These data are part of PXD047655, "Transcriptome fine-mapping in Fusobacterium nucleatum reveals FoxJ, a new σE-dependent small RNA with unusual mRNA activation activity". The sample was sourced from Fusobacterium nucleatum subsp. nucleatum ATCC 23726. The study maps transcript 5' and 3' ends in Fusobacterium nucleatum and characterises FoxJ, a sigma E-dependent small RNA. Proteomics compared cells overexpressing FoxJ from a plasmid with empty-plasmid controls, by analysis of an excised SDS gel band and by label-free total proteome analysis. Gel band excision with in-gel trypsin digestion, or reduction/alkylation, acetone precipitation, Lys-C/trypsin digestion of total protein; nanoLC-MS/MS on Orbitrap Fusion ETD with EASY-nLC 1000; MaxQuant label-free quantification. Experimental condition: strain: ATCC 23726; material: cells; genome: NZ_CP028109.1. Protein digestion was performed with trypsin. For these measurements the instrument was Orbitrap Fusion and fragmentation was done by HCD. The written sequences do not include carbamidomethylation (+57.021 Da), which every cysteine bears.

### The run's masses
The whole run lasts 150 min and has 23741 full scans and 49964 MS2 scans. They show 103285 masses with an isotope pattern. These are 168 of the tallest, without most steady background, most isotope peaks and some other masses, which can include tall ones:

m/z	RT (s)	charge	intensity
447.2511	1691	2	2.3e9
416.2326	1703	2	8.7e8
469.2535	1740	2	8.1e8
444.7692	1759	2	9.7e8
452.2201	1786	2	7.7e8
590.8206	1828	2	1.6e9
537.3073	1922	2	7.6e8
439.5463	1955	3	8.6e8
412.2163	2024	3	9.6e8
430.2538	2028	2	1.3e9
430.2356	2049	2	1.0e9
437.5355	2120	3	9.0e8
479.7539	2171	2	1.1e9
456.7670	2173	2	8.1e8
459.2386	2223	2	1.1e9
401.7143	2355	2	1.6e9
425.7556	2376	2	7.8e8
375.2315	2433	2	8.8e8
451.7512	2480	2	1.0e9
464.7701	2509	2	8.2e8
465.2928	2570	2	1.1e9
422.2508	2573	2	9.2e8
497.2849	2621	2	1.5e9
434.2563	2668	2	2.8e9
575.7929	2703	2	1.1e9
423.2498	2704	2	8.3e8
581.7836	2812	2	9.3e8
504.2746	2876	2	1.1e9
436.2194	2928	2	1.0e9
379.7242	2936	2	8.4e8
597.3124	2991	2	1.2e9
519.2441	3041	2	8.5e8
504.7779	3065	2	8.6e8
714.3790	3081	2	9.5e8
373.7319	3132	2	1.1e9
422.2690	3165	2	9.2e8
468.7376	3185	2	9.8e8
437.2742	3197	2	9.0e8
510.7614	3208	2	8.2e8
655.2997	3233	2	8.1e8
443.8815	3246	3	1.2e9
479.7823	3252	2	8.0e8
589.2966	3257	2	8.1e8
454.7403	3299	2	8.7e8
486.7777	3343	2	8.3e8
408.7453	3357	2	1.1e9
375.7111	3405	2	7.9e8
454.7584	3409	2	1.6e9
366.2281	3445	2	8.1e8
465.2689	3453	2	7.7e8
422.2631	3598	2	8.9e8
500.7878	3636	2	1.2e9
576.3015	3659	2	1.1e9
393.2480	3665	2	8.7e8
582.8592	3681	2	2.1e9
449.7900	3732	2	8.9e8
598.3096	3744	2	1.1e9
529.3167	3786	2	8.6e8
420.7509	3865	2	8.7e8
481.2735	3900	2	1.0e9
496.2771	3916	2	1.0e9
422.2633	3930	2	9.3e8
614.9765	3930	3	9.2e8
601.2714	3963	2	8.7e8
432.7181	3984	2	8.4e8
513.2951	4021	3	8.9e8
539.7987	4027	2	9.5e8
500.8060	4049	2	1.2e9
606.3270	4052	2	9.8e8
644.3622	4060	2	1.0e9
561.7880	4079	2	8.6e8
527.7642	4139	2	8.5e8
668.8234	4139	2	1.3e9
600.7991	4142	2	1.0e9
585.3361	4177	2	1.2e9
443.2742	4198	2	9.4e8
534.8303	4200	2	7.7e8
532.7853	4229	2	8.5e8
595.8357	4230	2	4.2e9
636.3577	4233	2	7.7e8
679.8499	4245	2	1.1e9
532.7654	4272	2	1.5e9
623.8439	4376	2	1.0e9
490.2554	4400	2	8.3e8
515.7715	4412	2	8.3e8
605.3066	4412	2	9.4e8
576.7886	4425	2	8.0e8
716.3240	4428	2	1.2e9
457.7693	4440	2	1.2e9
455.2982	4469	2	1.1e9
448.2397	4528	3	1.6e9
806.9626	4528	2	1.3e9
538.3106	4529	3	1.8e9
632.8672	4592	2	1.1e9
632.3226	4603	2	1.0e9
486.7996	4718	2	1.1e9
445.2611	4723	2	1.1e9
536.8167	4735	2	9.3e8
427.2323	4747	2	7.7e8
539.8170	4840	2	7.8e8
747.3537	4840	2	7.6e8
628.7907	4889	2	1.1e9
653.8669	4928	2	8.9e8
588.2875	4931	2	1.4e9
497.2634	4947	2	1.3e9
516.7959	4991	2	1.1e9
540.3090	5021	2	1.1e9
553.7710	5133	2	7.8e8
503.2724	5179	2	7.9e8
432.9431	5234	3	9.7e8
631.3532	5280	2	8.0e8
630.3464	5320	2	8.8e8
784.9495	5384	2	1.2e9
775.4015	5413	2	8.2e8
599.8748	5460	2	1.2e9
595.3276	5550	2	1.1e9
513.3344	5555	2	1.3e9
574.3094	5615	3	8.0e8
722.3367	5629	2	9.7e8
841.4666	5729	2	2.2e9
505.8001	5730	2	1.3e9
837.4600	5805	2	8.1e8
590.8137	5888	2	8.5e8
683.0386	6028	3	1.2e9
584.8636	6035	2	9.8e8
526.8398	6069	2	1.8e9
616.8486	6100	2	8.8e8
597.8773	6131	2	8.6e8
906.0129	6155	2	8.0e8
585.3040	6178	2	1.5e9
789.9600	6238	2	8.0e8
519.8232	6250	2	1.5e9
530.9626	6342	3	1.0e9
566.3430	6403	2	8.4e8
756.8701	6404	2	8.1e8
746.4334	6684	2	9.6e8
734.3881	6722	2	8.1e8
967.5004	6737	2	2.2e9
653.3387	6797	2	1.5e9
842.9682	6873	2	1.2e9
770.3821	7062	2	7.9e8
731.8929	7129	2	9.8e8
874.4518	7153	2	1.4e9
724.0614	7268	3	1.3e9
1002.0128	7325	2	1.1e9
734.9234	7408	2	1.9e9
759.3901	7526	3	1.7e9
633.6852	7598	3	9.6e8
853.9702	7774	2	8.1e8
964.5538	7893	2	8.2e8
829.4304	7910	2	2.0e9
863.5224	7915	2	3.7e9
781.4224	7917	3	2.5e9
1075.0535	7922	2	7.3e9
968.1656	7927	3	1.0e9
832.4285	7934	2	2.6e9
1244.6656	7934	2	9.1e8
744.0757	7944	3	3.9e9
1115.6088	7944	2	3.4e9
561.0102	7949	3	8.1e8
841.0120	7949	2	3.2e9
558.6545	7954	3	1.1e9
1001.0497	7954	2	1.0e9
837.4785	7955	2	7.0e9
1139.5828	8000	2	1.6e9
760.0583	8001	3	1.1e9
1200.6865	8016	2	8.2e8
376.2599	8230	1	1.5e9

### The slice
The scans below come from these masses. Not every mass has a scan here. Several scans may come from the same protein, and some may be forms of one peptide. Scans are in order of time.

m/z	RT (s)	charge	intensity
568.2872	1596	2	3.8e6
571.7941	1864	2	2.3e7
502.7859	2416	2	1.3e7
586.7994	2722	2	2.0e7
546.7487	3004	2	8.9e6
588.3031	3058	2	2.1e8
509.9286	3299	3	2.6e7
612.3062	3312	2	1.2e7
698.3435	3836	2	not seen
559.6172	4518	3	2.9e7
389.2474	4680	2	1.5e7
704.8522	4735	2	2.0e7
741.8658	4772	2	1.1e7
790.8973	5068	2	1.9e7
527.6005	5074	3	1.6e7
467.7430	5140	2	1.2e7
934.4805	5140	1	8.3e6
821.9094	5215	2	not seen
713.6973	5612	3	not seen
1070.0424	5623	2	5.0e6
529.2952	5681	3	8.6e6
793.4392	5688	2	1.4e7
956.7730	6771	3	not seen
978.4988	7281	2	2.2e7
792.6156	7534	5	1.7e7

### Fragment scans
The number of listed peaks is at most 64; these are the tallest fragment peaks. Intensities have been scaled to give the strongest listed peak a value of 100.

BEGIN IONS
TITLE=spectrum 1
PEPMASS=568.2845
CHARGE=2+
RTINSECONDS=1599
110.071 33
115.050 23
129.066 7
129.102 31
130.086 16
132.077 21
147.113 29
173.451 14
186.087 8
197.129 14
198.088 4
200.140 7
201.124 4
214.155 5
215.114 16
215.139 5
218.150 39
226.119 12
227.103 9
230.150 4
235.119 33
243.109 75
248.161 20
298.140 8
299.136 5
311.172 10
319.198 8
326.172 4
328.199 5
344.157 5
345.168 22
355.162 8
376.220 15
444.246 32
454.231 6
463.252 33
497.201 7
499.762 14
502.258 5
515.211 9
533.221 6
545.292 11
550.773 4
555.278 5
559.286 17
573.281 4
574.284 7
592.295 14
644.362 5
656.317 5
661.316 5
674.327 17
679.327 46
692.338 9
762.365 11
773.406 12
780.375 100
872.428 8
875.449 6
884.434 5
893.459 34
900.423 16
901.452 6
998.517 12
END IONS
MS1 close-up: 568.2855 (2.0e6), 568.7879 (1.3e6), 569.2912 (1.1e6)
Best hit: GGQITSESGATK
Confidence: 99%
Alternative assignments: none
From: Outer membrane autotransporter barrel domain protein (HMPREF0397_0489, D5RBA4)
Ions assigned:
115.05 b2
129.07 internal GA
129.10 y1-H2O
130.09 y1-NH3
147.11 y1
186.09 internal GQ
197.13 internal IT-H2O
215.11 a3
215.14 internal IT
230.15 y2-H2O
243.11 b3
248.16 y2
319.20 y3
376.22 y4
463.25 y5
502.26 y10-H2O²⁺
574.28 y6-H2O
592.30 y6
661.32 y7-H2O
679.33 y7
762.37 y8-H2O
780.38 y8
875.45 y9-H2O
893.46 y9

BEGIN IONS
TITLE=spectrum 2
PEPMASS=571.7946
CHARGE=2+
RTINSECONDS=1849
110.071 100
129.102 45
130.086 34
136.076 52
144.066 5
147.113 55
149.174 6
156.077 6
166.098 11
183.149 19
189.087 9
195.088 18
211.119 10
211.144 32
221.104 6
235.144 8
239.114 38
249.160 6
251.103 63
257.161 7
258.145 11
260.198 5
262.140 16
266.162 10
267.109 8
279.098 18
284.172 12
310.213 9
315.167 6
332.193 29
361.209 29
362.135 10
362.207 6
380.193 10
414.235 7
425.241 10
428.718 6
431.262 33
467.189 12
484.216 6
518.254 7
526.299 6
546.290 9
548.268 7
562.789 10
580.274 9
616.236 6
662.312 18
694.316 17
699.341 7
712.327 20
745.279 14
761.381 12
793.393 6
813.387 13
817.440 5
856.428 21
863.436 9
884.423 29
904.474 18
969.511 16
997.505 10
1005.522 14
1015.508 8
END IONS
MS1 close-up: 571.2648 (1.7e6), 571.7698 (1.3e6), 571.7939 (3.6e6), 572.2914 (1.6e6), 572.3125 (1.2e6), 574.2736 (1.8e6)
Best hit: HTSGTIDVGQK
Confidence: 99%
Alternative assignments: none
From: Outer membrane autotransporter barrel domain protein (HMPREF0397_0489, D5RBA4)
Ions assigned:
110.07 Imm-H
129.10 y1-H2O
130.09 y1-NH3
147.11 y1
189.09 internal TS
211.12 a2
221.10 b2-H2O
239.11 b2
257.16 y2-H2O
258.15 y2-NH3
315.17 y3-NH3
332.19 y3
414.24 y4-NH3
431.26 y4
484.22 b5
546.29 y5
562.79 parent-H2O²⁺
694.32 b7-H2O
712.33 b7
817.44 y8
904.47 y9
1005.52 y10
Likely also present: DYAEHEIHK [z=2] - b2 279.10, y2 284.17, y4 526.30, b5 616.24, b6 745.28, y7 863.44

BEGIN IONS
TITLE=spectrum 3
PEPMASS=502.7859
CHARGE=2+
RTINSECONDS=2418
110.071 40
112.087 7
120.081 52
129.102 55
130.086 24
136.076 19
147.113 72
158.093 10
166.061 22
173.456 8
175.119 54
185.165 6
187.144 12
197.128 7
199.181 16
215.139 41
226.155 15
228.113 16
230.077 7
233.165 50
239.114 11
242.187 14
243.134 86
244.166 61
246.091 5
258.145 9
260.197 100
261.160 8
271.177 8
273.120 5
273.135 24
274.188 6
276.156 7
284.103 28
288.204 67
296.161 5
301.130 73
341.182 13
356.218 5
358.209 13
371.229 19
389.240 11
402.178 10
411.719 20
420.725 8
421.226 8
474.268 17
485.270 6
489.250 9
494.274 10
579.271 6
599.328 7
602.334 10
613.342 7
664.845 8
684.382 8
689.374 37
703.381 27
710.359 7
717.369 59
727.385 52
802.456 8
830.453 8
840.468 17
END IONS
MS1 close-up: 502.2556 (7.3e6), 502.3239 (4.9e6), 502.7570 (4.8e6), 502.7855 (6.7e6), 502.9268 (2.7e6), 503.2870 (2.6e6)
Best hit: FINRGEIR
Confidence: 99%
Alternative assignments: none
From: Outer membrane autotransporter barrel domain protein (HMPREF0397_0489, D5RBA4)
Ions assigned:
112.09 Imm-R-NH3
120.08 Imm-F
158.09 y1-NH3
175.12 y1
233.17 a2
261.16 b2
271.18 y2-NH3
288.20 y2
474.27 y4
494.27 parent-NH3²⁺
613.34 y5-NH3
689.37 a6
717.37 b6
727.39 y6-NH3
802.46 a7
830.45 b7
840.47 y7-NH3

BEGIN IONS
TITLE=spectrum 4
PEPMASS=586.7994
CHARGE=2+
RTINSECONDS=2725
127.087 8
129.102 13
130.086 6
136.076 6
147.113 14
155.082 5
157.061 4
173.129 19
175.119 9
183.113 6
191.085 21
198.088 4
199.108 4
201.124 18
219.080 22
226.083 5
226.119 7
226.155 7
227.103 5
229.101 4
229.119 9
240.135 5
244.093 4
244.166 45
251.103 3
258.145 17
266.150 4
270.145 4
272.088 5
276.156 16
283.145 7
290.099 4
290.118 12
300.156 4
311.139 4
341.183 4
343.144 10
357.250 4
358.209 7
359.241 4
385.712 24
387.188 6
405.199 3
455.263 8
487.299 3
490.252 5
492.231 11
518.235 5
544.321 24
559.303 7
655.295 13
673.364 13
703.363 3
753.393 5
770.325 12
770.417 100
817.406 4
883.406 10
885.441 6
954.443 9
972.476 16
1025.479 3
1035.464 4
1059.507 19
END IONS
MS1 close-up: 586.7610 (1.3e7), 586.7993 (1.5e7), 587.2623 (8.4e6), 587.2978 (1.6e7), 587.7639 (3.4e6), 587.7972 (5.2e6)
Best hit: ISSDPEGQALR
Confidence: 99%
Alternative assignments: none
From: Outer membrane autotransporter barrel domain protein (HMPREF0397_0489, D5RBA4)
Ions assigned:
173.13 a2
175.12 y1
183.11 b2-H2O
199.11 internal PE-CO
201.12 b2
227.10 internal PE
270.15 b3-H2O
272.09 internal SSD-H2O
290.10 internal SSD
359.24 y3
385.71 y7²⁺
487.30 y4
544.32 y5
673.36 y6
753.39 y7-NH3
770.42 y7
885.44 y8
972.48 y9
1059.51 y10
Likely also present: M(ox)AALDYSEEK [z=2] - y1 147.11, b2 219.08, y2 276.16, b3 290.12, y3 405.20, y4 492.23, y5 655.30, y6 770.33, y7 883.41, y8 954.44, y9 1025.48

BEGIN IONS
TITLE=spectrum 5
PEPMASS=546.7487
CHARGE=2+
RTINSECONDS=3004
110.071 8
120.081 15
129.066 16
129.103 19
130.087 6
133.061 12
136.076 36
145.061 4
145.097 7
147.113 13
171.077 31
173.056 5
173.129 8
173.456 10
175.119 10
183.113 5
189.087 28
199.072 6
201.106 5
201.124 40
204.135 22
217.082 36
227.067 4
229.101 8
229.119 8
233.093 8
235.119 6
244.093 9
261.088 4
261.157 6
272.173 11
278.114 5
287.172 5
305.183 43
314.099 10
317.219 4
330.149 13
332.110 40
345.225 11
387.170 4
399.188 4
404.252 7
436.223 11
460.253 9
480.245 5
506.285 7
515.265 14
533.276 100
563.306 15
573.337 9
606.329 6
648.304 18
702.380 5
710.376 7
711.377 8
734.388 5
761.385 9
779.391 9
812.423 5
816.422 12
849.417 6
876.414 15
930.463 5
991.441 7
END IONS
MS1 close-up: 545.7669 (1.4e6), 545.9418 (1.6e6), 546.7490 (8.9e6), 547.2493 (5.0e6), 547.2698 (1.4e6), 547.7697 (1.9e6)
Best hit: TDDIDPMTGK
Confidence: 99%
Alternative assignments: none
From: Outer membrane autotransporter barrel domain protein (HMPREF0397_0489, D5RBA4)
Ions assigned:
129.10 y1-H2O
130.09 y1-NH3
147.11 y1
189.09 a2
199.07 b2-H2O
201.11 internal PM-CO
201.12 internal DI-CO
204.14 y2
217.08 b2
229.10 internal PM
229.12 internal DI
287.17 y3-H2O
305.18 y3
314.10 b3-H2O
330.15 internal PMT
332.11 b3
387.17 internal PMTG
436.22 y4
515.27 y5-H2O
533.28 y5
648.30 y6
761.39 y7
876.41 y8
991.44 y9
Likely also present: YNNELDVAR [z=2] - y1 175.12, b2 278.11, y3 345.23, y4 460.25, y5 573.34, y6 702.38, y7 816.42, y8 930.46

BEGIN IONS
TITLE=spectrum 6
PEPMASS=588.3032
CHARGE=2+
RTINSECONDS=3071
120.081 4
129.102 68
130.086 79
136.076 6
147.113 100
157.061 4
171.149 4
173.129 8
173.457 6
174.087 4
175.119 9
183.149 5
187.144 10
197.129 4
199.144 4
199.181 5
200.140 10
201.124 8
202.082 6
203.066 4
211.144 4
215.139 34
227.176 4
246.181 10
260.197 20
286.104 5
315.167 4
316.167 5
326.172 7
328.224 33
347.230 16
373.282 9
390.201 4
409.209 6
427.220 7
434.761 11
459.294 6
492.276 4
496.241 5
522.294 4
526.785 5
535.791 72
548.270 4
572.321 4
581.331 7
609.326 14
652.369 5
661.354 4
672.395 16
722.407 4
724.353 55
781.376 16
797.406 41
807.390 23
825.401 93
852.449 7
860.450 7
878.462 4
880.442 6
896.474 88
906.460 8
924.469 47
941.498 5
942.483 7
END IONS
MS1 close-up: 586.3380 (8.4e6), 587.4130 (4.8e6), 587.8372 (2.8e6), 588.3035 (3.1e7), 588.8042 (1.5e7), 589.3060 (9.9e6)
Best hit: none found

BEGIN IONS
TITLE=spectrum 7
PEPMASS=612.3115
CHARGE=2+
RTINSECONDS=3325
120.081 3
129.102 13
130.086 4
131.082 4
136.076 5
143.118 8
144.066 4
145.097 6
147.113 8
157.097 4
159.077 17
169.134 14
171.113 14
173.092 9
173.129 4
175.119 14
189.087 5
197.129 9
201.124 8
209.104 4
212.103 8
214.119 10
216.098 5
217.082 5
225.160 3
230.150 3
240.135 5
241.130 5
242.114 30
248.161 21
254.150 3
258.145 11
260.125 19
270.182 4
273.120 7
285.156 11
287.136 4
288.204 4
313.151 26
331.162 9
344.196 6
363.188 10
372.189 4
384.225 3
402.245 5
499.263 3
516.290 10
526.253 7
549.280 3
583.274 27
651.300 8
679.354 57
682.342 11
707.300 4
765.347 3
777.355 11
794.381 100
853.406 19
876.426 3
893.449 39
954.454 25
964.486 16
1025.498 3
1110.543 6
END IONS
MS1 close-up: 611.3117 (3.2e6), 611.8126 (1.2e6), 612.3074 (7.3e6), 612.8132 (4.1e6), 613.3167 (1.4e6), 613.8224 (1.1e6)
Best hit: LGVTGNVGYDTK
Confidence: 85%
Alternative assignments: none
From: Outer membrane autotransporter barrel domain protein (HMPREF0397_0489, D5RBA4)
Ions assigned:
129.10 y1-H2O
130.09 y1-NH3
136.08 Imm-Y
143.12 a2
147.11 y1
171.11 b2
230.15 y2-H2O
240.14 internal GVT-H2O
248.16 y2
258.15 internal GVT
270.18 b3
273.12 internal TGN
363.19 y3
372.19 internal VTGN
526.25 y4
583.27 y5
682.34 y6
853.41 y8
954.45 y9
1110.54 y11

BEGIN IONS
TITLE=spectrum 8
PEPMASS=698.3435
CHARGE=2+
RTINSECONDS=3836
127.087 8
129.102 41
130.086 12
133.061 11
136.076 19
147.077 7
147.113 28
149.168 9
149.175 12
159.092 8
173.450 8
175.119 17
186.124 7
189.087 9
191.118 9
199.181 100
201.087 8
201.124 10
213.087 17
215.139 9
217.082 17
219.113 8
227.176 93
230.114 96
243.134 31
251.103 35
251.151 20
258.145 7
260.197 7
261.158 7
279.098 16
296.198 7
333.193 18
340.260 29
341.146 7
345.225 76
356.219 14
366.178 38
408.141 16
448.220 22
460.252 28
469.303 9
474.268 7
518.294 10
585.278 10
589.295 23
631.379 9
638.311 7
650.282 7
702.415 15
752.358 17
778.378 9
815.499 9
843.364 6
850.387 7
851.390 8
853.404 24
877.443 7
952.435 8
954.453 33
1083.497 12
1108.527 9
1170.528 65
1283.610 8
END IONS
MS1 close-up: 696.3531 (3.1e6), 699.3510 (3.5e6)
Best hit: TSVGVAYEN(deam)ELGR
Confidence: 80%
Alternative assignments: none
From: Outer membrane autotransporter barrel domain protein (HMPREF0397_0489, D5RBA4), if the peptide is right
Ions assigned:
136.08 Imm-Y
175.12 y1
189.09 b2
345.23 y3
474.27 y4
589.30 y5
952.44 y8
1108.53 y10

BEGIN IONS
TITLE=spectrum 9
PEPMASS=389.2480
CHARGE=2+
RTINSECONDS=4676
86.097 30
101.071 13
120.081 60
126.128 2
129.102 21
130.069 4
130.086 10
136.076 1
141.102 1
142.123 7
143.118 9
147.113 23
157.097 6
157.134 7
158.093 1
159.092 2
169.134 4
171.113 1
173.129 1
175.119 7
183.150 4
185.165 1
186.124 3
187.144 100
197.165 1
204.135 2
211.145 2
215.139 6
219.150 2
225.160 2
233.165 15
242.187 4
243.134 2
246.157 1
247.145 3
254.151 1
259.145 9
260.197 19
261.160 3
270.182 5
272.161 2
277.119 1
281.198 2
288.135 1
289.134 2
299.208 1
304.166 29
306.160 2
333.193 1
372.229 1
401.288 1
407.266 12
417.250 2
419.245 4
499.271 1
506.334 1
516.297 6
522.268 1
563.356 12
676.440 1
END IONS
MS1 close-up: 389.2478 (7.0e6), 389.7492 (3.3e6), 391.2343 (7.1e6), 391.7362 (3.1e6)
Best hit: TLGVFLK
Confidence: 99%
Alternative assignments: none
From: Outer membrane autotransporter barrel domain protein (HMPREF0397_0489, D5RBA4)
Ions assigned:
86.10 Imm-L/I
120.08 Imm-F
129.10 y1-H2O
130.09 y1-NH3
143.12 internal LG-CO
147.11 y1
157.10 internal GV
171.11 internal LG
187.14 a2
215.14 b2
219.15 internal VF-CO
233.17 internal FL-CO
242.19 y2-H2O
247.15 internal VF
254.15 b3-H2O
260.20 y2
261.16 internal FL
270.18 internal LGV
272.16 b3
304.17 internal GVF
407.27 y3
417.25 internal LGVF
506.33 y4
563.36 y5
676.44 y6

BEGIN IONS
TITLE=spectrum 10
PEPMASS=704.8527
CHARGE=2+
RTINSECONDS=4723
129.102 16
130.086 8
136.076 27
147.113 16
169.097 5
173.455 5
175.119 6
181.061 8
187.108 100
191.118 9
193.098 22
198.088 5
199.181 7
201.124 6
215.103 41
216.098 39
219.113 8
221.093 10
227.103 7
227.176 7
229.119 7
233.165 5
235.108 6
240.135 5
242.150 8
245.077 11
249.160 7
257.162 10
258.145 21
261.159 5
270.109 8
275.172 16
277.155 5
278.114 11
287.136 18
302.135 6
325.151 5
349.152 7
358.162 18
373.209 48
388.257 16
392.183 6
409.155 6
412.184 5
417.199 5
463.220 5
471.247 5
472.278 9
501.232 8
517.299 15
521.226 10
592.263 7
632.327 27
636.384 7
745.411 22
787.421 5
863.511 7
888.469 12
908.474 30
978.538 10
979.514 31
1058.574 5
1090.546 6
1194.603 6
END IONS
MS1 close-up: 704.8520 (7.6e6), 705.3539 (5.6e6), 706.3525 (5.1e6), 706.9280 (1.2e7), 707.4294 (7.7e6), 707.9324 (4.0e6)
Best hit: DVSQAYIDELQK
Confidence: 99%
Alternative assignments: none
From: Outer membrane autotransporter barrel domain protein (HMPREF0397_0489, D5RBA4)
Ions assigned:
129.10 y1-H2O
130.09 y1-NH3
136.08 Imm-Y
147.11 y1
187.11 a2
198.09 internal SQ-H2O
201.12 internal ID-CO
215.10 b2
216.10 internal SQ
229.12 internal ID
235.11 internal AY
242.15 internal LQ
245.08 internal DE
249.16 internal YI-CO
257.16 y2-H2O
258.15 y2-NH3
275.17 y2
277.16 internal YI
287.14 internal SQA
302.14 b3
358.16 internal IDE
373.21 y6²⁺
388.26 y3
392.18 internal YID
412.18 b4-H2O
463.22 internal AYID
471.25 internal IDEL
501.23 b5
517.30 y4
521.23 internal YIDE
632.33 y5
745.41 y6
908.47 y7
979.51 y8
1090.55 y9-NH3
1194.60 y10

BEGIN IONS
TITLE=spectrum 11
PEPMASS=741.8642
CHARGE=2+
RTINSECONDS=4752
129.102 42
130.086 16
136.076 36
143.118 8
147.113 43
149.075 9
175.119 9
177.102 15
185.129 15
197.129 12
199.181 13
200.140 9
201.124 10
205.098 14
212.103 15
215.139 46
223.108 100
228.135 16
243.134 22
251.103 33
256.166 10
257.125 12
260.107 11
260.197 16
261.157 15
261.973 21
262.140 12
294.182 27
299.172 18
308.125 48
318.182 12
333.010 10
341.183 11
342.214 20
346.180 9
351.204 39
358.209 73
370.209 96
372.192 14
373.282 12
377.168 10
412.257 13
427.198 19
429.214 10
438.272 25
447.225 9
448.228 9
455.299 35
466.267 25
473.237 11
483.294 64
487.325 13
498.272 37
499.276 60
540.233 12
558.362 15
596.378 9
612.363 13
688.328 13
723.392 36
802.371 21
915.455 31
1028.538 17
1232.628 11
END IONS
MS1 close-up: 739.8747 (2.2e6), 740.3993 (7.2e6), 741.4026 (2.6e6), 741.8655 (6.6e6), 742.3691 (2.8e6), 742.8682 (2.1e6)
Best hit: SYGFILNNTDPNK
Confidence: 99%
Alternative assignments: none
From: Outer membrane autotransporter barrel domain protein (HMPREF0397_0489, D5RBA4)
Ions assigned:
129.10 y1-H2O
130.09 y1-NH3
136.08 Imm-Y
147.11 y1
223.11 a2
251.10 b2
261.16 y2
308.13 b3
318.18 internal GFI
341.18 y3-NH3
358.21 y3
473.24 y4
688.33 y6
802.37 y7
915.46 y8
1028.54 y9
1232.63 y11

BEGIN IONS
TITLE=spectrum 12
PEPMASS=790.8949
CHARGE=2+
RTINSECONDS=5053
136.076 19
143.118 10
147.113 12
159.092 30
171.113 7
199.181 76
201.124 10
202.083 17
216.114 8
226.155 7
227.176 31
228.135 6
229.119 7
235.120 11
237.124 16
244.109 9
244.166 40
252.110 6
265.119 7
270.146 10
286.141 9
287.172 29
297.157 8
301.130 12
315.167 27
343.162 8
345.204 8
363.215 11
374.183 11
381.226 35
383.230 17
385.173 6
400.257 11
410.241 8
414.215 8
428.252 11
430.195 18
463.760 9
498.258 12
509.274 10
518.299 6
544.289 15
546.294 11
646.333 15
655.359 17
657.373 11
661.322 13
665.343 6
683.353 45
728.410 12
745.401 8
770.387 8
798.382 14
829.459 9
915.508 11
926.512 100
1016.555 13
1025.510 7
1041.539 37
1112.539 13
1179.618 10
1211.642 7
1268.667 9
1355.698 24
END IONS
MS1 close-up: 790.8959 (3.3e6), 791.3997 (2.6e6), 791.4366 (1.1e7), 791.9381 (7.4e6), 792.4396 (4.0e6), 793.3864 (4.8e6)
Best hit: GTGWYTGIVHNTFK
Confidence: 99%
Alternative assignments: none
From: Outer membrane autotransporter barrel domain protein (HMPREF0397_0489, D5RBA4)
Ions assigned:
136.08 Imm-Y
147.11 y1
159.09 Imm-W
509.27 y4
646.33 y5
683.35 y11²⁺
745.40 y6
915.51 y8
1016.56 y9
1179.62 y10
Likely also present: LLSGGIDPTALYHPK [z=2] - b2 227.18, y2 244.17, y3 381.23, b5 428.25, y4 544.29, y5 657.37, y6 728.41, y7 829.46, y8 926.51, y9 1041.54, y11 1211.64, y12 1268.67, y13 1355.70

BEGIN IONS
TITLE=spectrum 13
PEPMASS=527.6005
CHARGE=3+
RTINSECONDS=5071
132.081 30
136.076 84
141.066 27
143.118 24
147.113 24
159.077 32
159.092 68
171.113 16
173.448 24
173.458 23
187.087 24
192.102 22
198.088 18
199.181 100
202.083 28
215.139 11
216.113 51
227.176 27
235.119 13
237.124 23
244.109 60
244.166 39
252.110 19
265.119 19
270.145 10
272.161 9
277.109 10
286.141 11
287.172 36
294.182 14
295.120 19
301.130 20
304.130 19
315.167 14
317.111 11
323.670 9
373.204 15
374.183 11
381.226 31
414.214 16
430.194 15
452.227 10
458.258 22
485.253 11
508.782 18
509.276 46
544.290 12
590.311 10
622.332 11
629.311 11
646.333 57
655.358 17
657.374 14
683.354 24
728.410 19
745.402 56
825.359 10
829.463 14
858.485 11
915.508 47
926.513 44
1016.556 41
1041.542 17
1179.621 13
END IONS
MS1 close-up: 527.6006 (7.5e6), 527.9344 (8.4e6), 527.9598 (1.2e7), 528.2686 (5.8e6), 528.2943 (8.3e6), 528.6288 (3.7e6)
Same neutral mass as scan 12, in a different charge state and at about the same time. The peaks in common include that scan's y1, y4, y5, y6, y8, y9, y10 and y11²⁺.
Best hit: GTGWYTGIVHNTFK
Confidence: 99%
Alternative assignments: none
From: Outer membrane autotransporter barrel domain protein (HMPREF0397_0489, D5RBA4)
Ions assigned:
136.08 Imm-Y
141.07 b2-H2O
143.12 internal GI-CO
147.11 y1
159.08 b2
159.09 Imm-W
171.11 internal GI
198.09 b3-H2O
216.11 internal GW-CO
237.12 internal YT-CO
244.11 internal GW
252.11 internal HN
265.12 internal YT
272.16 internal TGI
294.18 y2
323.67 y5²⁺
373.20 y6²⁺
452.23 internal VHNT
458.26 y8²⁺
508.78 y9²⁺
509.28 y4
590.31 y10²⁺
629.31 y5-NH3
646.33 y5
683.35 y11²⁺
745.40 y6
858.49 y7
915.51 y8
1016.56 y9
1179.62 y10
Likely also present: LLSGGIDPTALYHPK [z=3] - b2 227.18, y2 244.17, y3 381.23, y4 544.29, y5 657.37, y6 728.41, y7 829.46, y8 926.51, y9 1041.54

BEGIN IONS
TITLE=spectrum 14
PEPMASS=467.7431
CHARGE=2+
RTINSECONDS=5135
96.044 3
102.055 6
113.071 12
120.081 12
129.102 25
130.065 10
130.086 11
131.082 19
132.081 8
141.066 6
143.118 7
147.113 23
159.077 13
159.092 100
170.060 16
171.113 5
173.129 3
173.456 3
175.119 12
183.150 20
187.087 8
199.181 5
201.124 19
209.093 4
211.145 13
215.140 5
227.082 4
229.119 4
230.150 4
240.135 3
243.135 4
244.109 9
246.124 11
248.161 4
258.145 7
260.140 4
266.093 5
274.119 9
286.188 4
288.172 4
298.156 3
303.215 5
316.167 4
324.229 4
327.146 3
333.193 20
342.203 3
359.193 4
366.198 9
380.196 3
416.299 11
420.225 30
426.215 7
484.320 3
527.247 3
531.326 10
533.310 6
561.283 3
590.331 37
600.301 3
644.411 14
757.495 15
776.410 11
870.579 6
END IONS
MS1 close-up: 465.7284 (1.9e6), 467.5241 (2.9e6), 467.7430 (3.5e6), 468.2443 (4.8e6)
Best hit: GTWGISWK
Confidence: 99%
Alternative assignments: none
From: Outer membrane autotransporter barrel domain protein (HMPREF0397_0489, D5RBA4)
Ions assigned:
129.10 y1-H2O
130.09 y1-NH3
131.08 a2
141.07 b2-H2O
143.12 internal GI-CO
147.11 y1
159.08 b2
159.09 Imm-W
171.11 internal GI
173.13 internal IS-CO
201.12 internal IS
240.14 internal GIS-H2O
244.11 internal WG
246.12 internal SW-CO
258.15 internal GIS
274.12 internal SW
316.17 y2-NH3
327.15 b3-H2O
333.19 y2
380.20 y6-NH3²⁺
420.23 y3
533.31 y4
590.33 y5
776.41 y6

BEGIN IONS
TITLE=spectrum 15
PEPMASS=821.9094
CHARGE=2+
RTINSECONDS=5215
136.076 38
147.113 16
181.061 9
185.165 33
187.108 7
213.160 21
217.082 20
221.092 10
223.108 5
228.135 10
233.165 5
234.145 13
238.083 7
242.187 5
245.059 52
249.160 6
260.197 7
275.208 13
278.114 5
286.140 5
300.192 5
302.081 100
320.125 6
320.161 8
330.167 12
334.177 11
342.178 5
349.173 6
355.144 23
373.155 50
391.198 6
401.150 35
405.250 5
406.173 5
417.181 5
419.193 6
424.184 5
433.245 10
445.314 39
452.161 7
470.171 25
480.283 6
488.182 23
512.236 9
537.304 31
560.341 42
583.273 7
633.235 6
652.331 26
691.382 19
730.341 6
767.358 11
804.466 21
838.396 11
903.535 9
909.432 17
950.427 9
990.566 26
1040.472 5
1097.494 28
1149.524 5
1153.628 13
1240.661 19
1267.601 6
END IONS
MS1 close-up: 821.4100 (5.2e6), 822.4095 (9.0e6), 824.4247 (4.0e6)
Best hit: IVYGIGMAADN(deam)GGYIK
Confidence: 99%
Alternative assignments: none
From: Outer membrane autotransporter barrel domain protein (HMPREF0397_0489, D5RBA4)
Ions assigned:
136.08 Imm-Y
147.11 y1
185.17 a2
213.16 b2
228.14 internal GIG
242.19 y2-H2O
260.20 y2
278.11 internal GGY
320.16 internal VYG
334.18 internal YGI
391.20 internal YGIG
405.25 y3-H2O
433.25 b4
480.28 y4
537.30 y5
652.33 y6
767.36 y7
838.40 y8
909.43 y9
1040.47 y10
1097.49 y11
1267.60 y13

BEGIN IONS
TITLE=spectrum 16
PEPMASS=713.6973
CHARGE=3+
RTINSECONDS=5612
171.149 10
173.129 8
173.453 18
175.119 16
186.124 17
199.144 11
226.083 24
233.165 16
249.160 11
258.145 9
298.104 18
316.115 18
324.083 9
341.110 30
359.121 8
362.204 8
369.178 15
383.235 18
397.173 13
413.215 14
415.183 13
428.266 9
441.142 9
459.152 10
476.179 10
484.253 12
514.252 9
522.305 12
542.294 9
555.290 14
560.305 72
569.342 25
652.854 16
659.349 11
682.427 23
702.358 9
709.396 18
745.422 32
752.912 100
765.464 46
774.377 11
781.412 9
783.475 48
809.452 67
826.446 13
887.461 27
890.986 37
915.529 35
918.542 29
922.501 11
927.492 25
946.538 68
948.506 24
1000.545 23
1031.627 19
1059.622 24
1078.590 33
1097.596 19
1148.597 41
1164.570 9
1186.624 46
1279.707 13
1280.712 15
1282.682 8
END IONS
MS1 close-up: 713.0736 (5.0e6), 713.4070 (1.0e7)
Best hit: ENDYLSIRPEIGTELAYR
Confidence: 99%
Alternative assignments: none
From: Outer membrane autotransporter barrel domain protein (HMPREF0397_0489, D5RBA4)
Ions assigned:
175.12 y1
226.08 b2-H2O
341.11 b3-H2O
359.12 b3
522.31 y4
652.85 y11²⁺
709.40 y12²⁺
752.91 y13²⁺
809.45 y14²⁺
890.99 y15²⁺
922.50 y8
948.51 y16²⁺
1148.60 y10
Likely also present: RVEIALTYIYGIGKPTSQK [z=3] - y3 362.20, y5 560.31, b5 569.34, b6 682.43, y7 745.42, b7 783.48, y9 915.53, b8 946.54, b9 1059.62, y10 1078.59, b11 1279.71

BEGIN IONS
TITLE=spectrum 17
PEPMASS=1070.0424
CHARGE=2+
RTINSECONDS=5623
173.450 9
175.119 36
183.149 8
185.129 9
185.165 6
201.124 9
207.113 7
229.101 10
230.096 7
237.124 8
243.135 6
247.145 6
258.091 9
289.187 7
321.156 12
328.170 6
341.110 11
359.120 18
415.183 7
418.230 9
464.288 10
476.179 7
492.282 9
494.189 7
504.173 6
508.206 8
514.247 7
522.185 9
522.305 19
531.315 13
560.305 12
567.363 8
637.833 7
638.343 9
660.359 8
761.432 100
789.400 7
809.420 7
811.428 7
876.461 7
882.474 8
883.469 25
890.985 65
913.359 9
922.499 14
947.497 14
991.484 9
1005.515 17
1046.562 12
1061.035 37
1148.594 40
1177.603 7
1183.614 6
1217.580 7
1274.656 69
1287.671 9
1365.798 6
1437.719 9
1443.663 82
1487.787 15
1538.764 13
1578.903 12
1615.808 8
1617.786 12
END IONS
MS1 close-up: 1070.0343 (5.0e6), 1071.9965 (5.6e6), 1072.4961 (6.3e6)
Same neutral mass as scan 16, at another charge and at about the same time. Shared peaks include that scan's b3, y1, y4, y8, y10 and y15²⁺.
Best hit: ENDYLSIRPEIGTELAYR
Confidence: 90%
Alternative assignments: none
From: Outer membrane autotransporter barrel domain protein (HMPREF0397_0489, D5RBA4)
Ions assigned:
175.12 y1
321.16 y2-NH3
341.11 b3-H2O
359.12 b3
494.19 a4
504.17 b4-H2O
522.19 b4
522.31 y4
809.42 y7
882.47 y15-NH3²⁺
890.99 y15²⁺
922.50 y8
991.48 b8
1005.52 y17²⁺
1061.04 parent-H2O²⁺
1148.59 y10
1217.58 b10
1287.67 y11-NH3
1487.79 y13-NH3
1617.79 b14

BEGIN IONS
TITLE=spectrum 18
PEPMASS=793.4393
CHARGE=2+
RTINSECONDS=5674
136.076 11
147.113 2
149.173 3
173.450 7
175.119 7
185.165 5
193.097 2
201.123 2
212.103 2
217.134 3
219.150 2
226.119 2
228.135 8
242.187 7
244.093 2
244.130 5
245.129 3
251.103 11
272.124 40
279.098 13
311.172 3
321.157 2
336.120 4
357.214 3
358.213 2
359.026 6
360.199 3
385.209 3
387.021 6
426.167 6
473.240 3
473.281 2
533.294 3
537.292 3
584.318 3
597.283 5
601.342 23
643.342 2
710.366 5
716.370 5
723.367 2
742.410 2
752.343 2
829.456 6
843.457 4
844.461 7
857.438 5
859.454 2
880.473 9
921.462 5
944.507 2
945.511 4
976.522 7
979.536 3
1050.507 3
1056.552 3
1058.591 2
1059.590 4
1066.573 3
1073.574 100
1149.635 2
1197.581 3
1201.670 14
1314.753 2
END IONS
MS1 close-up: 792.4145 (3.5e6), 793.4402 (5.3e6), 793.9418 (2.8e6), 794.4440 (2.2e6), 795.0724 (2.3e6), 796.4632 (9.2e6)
Best hit: GDVIKPFLDQIQGR
Confidence: 99%
Alternative assignments: none
From: Outer membrane autotransporter barrel domain protein (HMPREF0397_0489, D5RBA4)
Ions assigned:
175.12 y1
217.13 internal PF-CO
242.19 internal IK
244.09 internal DQ
244.13 a3
245.13 internal PF
272.12 b3
357.21 a4
358.21 internal PFL
360.20 y3
385.21 b4
473.24 internal PFLD
473.28 y4
537.29 y9²⁺
584.32 y5-NH3
601.34 y5
716.37 y6
829.46 y7
976.52 y8
1056.55 y9-NH3
1073.57 y9
1201.67 y10
1314.75 y11

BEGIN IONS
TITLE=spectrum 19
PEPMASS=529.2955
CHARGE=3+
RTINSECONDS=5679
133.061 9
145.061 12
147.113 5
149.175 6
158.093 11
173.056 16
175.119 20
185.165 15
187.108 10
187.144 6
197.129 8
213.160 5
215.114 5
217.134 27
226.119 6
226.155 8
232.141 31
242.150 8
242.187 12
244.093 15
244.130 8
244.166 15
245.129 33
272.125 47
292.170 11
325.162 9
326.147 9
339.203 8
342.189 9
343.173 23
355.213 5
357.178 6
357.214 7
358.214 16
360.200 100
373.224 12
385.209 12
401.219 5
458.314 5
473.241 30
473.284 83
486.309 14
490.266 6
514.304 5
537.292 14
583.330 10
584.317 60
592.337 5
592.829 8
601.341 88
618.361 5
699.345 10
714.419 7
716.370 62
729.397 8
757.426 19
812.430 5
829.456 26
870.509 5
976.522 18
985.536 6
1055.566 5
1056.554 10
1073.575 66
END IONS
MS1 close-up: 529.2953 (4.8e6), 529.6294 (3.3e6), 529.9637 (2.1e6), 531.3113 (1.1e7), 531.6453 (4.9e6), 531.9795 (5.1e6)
The same neutral mass as scan 18, at another charge and at about the same time. Shared peaks include scan 18's y3, y4, y5, y6, y7, y8, y9 and y9²⁺.
Best hit: GDVIKPFLDQIQGR
Confidence: 99%
Alternative assignments: none
From: Outer membrane autotransporter barrel domain protein (HMPREF0397_0489, D5RBA4)
Ions assigned:
145.06 a2
158.09 y1-NH3
173.06 b2
175.12 y1
185.17 internal VI-CO
213.16 internal VI
215.11 y2-NH3
217.13 internal PF-CO
226.16 internal KP
232.14 y2
242.15 internal QI
242.19 internal IK
244.09 internal DQ
244.13 a3
245.13 internal PF
272.13 b3
342.19 y3-H2O
343.17 y3-NH3
357.18 internal LDQ
357.21 a4
358.21 internal PFL
360.20 y3
373.22 internal KPF
385.21 b4
473.24 internal PFLD
473.28 y4
486.31 internal IKPF
537.29 y9²⁺
584.32 y5-NH3
592.83 y10-NH3²⁺
601.34 y5
699.35 y6-NH3
716.37 y6
757.43 b7
812.43 y7-NH3
829.46 y7
870.51 b8
976.52 y8
985.54 b9
1055.57 y9-H2O
1056.55 y9-NH3
1073.58 y9

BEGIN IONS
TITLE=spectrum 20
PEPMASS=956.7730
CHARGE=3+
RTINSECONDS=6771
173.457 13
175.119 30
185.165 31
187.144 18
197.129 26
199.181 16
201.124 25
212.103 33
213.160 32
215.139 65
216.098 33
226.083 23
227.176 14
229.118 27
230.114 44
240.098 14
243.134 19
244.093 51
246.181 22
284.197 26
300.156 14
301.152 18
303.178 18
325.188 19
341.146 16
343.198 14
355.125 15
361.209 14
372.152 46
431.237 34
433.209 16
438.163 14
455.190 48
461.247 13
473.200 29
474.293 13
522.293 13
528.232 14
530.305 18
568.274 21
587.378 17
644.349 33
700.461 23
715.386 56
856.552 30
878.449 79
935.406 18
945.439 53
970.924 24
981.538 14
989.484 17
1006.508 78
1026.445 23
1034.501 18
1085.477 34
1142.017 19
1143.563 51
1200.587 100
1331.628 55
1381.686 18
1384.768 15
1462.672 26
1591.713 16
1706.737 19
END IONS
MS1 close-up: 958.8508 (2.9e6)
Best hit: NEQTLLTQAYDEMMGHQYANVQQR
Confidence: 99%
Alternative assignments: none
From: Outer membrane autotransporter barrel domain protein (HMPREF0397_0489, D5RBA4)
Ions assigned:
175.12 y1
187.14 internal TL-CO
197.13 internal TL-H2O
199.18 internal LL-CO
212.10 internal QT-H2O
215.14 internal TL
216.10 a2
226.08 b2-H2O
227.18 internal LL
230.11 internal QT
244.09 b2
301.15 internal TQA
303.18 y2
325.19 internal QTL-H2O
343.20 internal QTL
355.13 b3-NH3
372.15 b3
431.24 y3
455.19 b4-H2O
473.20 b4
530.31 y4
568.27 b5-H2O
644.35 y5
715.39 y6
878.45 y7
935.41 y15²⁺
970.92 y16²⁺
989.48 y8-NH3
1006.51 y8
1026.45 y17-NH3²⁺
1085.48 y18²⁺
1142.02 y19²⁺
1143.56 y9
1200.59 y10
1331.63 y11
1462.67 y12
1591.71 y13
1706.74 y14

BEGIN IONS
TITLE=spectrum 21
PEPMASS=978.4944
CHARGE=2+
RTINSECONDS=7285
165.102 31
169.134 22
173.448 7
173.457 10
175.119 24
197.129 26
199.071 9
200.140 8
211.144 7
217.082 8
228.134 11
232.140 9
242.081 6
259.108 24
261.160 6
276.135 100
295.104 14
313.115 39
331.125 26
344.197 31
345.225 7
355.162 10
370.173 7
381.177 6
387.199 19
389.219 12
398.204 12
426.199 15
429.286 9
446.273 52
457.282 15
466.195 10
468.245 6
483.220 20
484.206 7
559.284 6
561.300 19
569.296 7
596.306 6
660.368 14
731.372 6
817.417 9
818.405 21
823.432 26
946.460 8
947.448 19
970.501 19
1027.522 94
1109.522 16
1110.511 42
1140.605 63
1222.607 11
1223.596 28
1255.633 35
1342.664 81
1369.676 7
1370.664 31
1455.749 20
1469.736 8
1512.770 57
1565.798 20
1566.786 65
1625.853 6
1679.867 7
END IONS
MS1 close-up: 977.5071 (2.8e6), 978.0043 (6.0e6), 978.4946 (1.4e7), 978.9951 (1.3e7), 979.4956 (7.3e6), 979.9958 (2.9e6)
Best hit: ESNLGLSDIGFYVDTLGR
Confidence: 99%
Alternative assignments: none
From: Outer membrane autotransporter barrel domain protein (HMPREF0397_0489, D5RBA4)
Ions assigned:
175.12 y1
199.07 b2-H2O
200.14 internal NL-CO
217.08 b2
228.13 internal NL
232.14 y2
313.12 b3-H2O
331.13 b3
345.23 y3
426.20 b4-H2O
446.27 y4
483.22 b5-H2O
484.21 b5-NH3
561.30 y5
596.31 b6-H2O
660.37 y6
823.43 y7
970.50 y8
1027.52 y9
1140.61 y10
1255.63 y11
1342.66 y12
1455.75 y13
1512.77 y14
1625.85 y15
Likely also present: FQLPVFLYESTATAPNR [z=2] - b2 276.14, b3 389.22, y8 817.42, y9 946.46, y10 1109.52, y11 1222.61, y12 1369.68, y14 1565.80

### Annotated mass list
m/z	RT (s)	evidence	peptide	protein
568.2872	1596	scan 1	GGQITSESGATK	Outer membrane autotransporter barrel domain protein (D5RBA4)
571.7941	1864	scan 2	HTSGTIDVGQK	Outer membrane autotransporter barrel domain protein (D5RBA4)
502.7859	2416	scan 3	FINRGEIR	Outer membrane autotransporter barrel domain protein (D5RBA4)
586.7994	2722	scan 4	ISSDPEGQALR	Outer membrane autotransporter barrel domain protein (D5RBA4)
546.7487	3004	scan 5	TDDIDPMTGK	Outer membrane autotransporter barrel domain protein (D5RBA4)
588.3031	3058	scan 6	unassigned	-
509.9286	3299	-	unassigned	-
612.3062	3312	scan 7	LGVTGNVGYDTK	Outer membrane autotransporter barrel domain protein (D5RBA4)
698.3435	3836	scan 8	TSVGVAYEN(deam)ELGR (uncertain)	Outer membrane autotransporter barrel domain protein (D5RBA4), if the peptide is right
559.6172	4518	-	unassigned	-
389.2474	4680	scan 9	TLGVFLK	Outer membrane autotransporter barrel domain protein (D5RBA4)
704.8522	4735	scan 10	DVSQAYIDELQK	Outer membrane autotransporter barrel domain protein (D5RBA4)
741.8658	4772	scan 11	SYGFILNNTDPNK	Outer membrane autotransporter barrel domain protein (D5RBA4)
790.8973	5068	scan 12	GTGWYTGIVHNTFK	Outer membrane autotransporter barrel domain protein (D5RBA4)
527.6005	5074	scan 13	GTGWYTGIVHNTFK	Outer membrane autotransporter barrel domain protein (D5RBA4)
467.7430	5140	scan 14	GTWGISWK	Outer membrane autotransporter barrel domain protein (D5RBA4)
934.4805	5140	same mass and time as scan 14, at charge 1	GTWGISWK	Outer membrane autotransporter barrel domain protein (D5RBA4)
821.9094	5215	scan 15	IVYGIGMAADN(deam)GGYIK	Outer membrane autotransporter barrel domain protein (D5RBA4)
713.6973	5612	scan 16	ENDYLSIRPEIGTELAYR	Outer membrane autotransporter barrel domain protein (D5RBA4)
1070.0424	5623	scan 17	ENDYLSIRPEIGTELAYR	Outer membrane autotransporter barrel domain protein (D5RBA4)
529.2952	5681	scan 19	GDVIKPFLDQIQGR	Outer membrane autotransporter barrel domain protein (D5RBA4)
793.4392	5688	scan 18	GDVIKPFLDQIQGR	Outer membrane autotransporter barrel domain protein (D5RBA4)
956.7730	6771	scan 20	NEQTLLTQAYDEMMGHQYANVQQR	Outer membrane autotransporter barrel domain protein (D5RBA4)
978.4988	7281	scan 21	ESNLGLSDIGFYVDTLGR	Outer membrane autotransporter barrel domain protein (D5RBA4)
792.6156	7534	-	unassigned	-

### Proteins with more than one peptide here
- Scans 1, 2, 3, 4, 5, 7, 9, 10, 11, 12, 13, 14, 15, 16, 17, 18, 19, 20 and 21: 16 peptides of Outer membrane autotransporter barrel domain protein (HMPREF0397_0489, D5RBA4). These scans cover residues 2562-2573, 2830-2836, 2873-2883, 2962-2974, 3063-3072, 3080-3095, 3152-3159, 3235-3254, 3260-3270, 3315-3332, 3368-3381, 3459-3482, 3551-3564, 3678-3695 and 3761-3772 of its 3786 residues. Scan 8 may belong here too.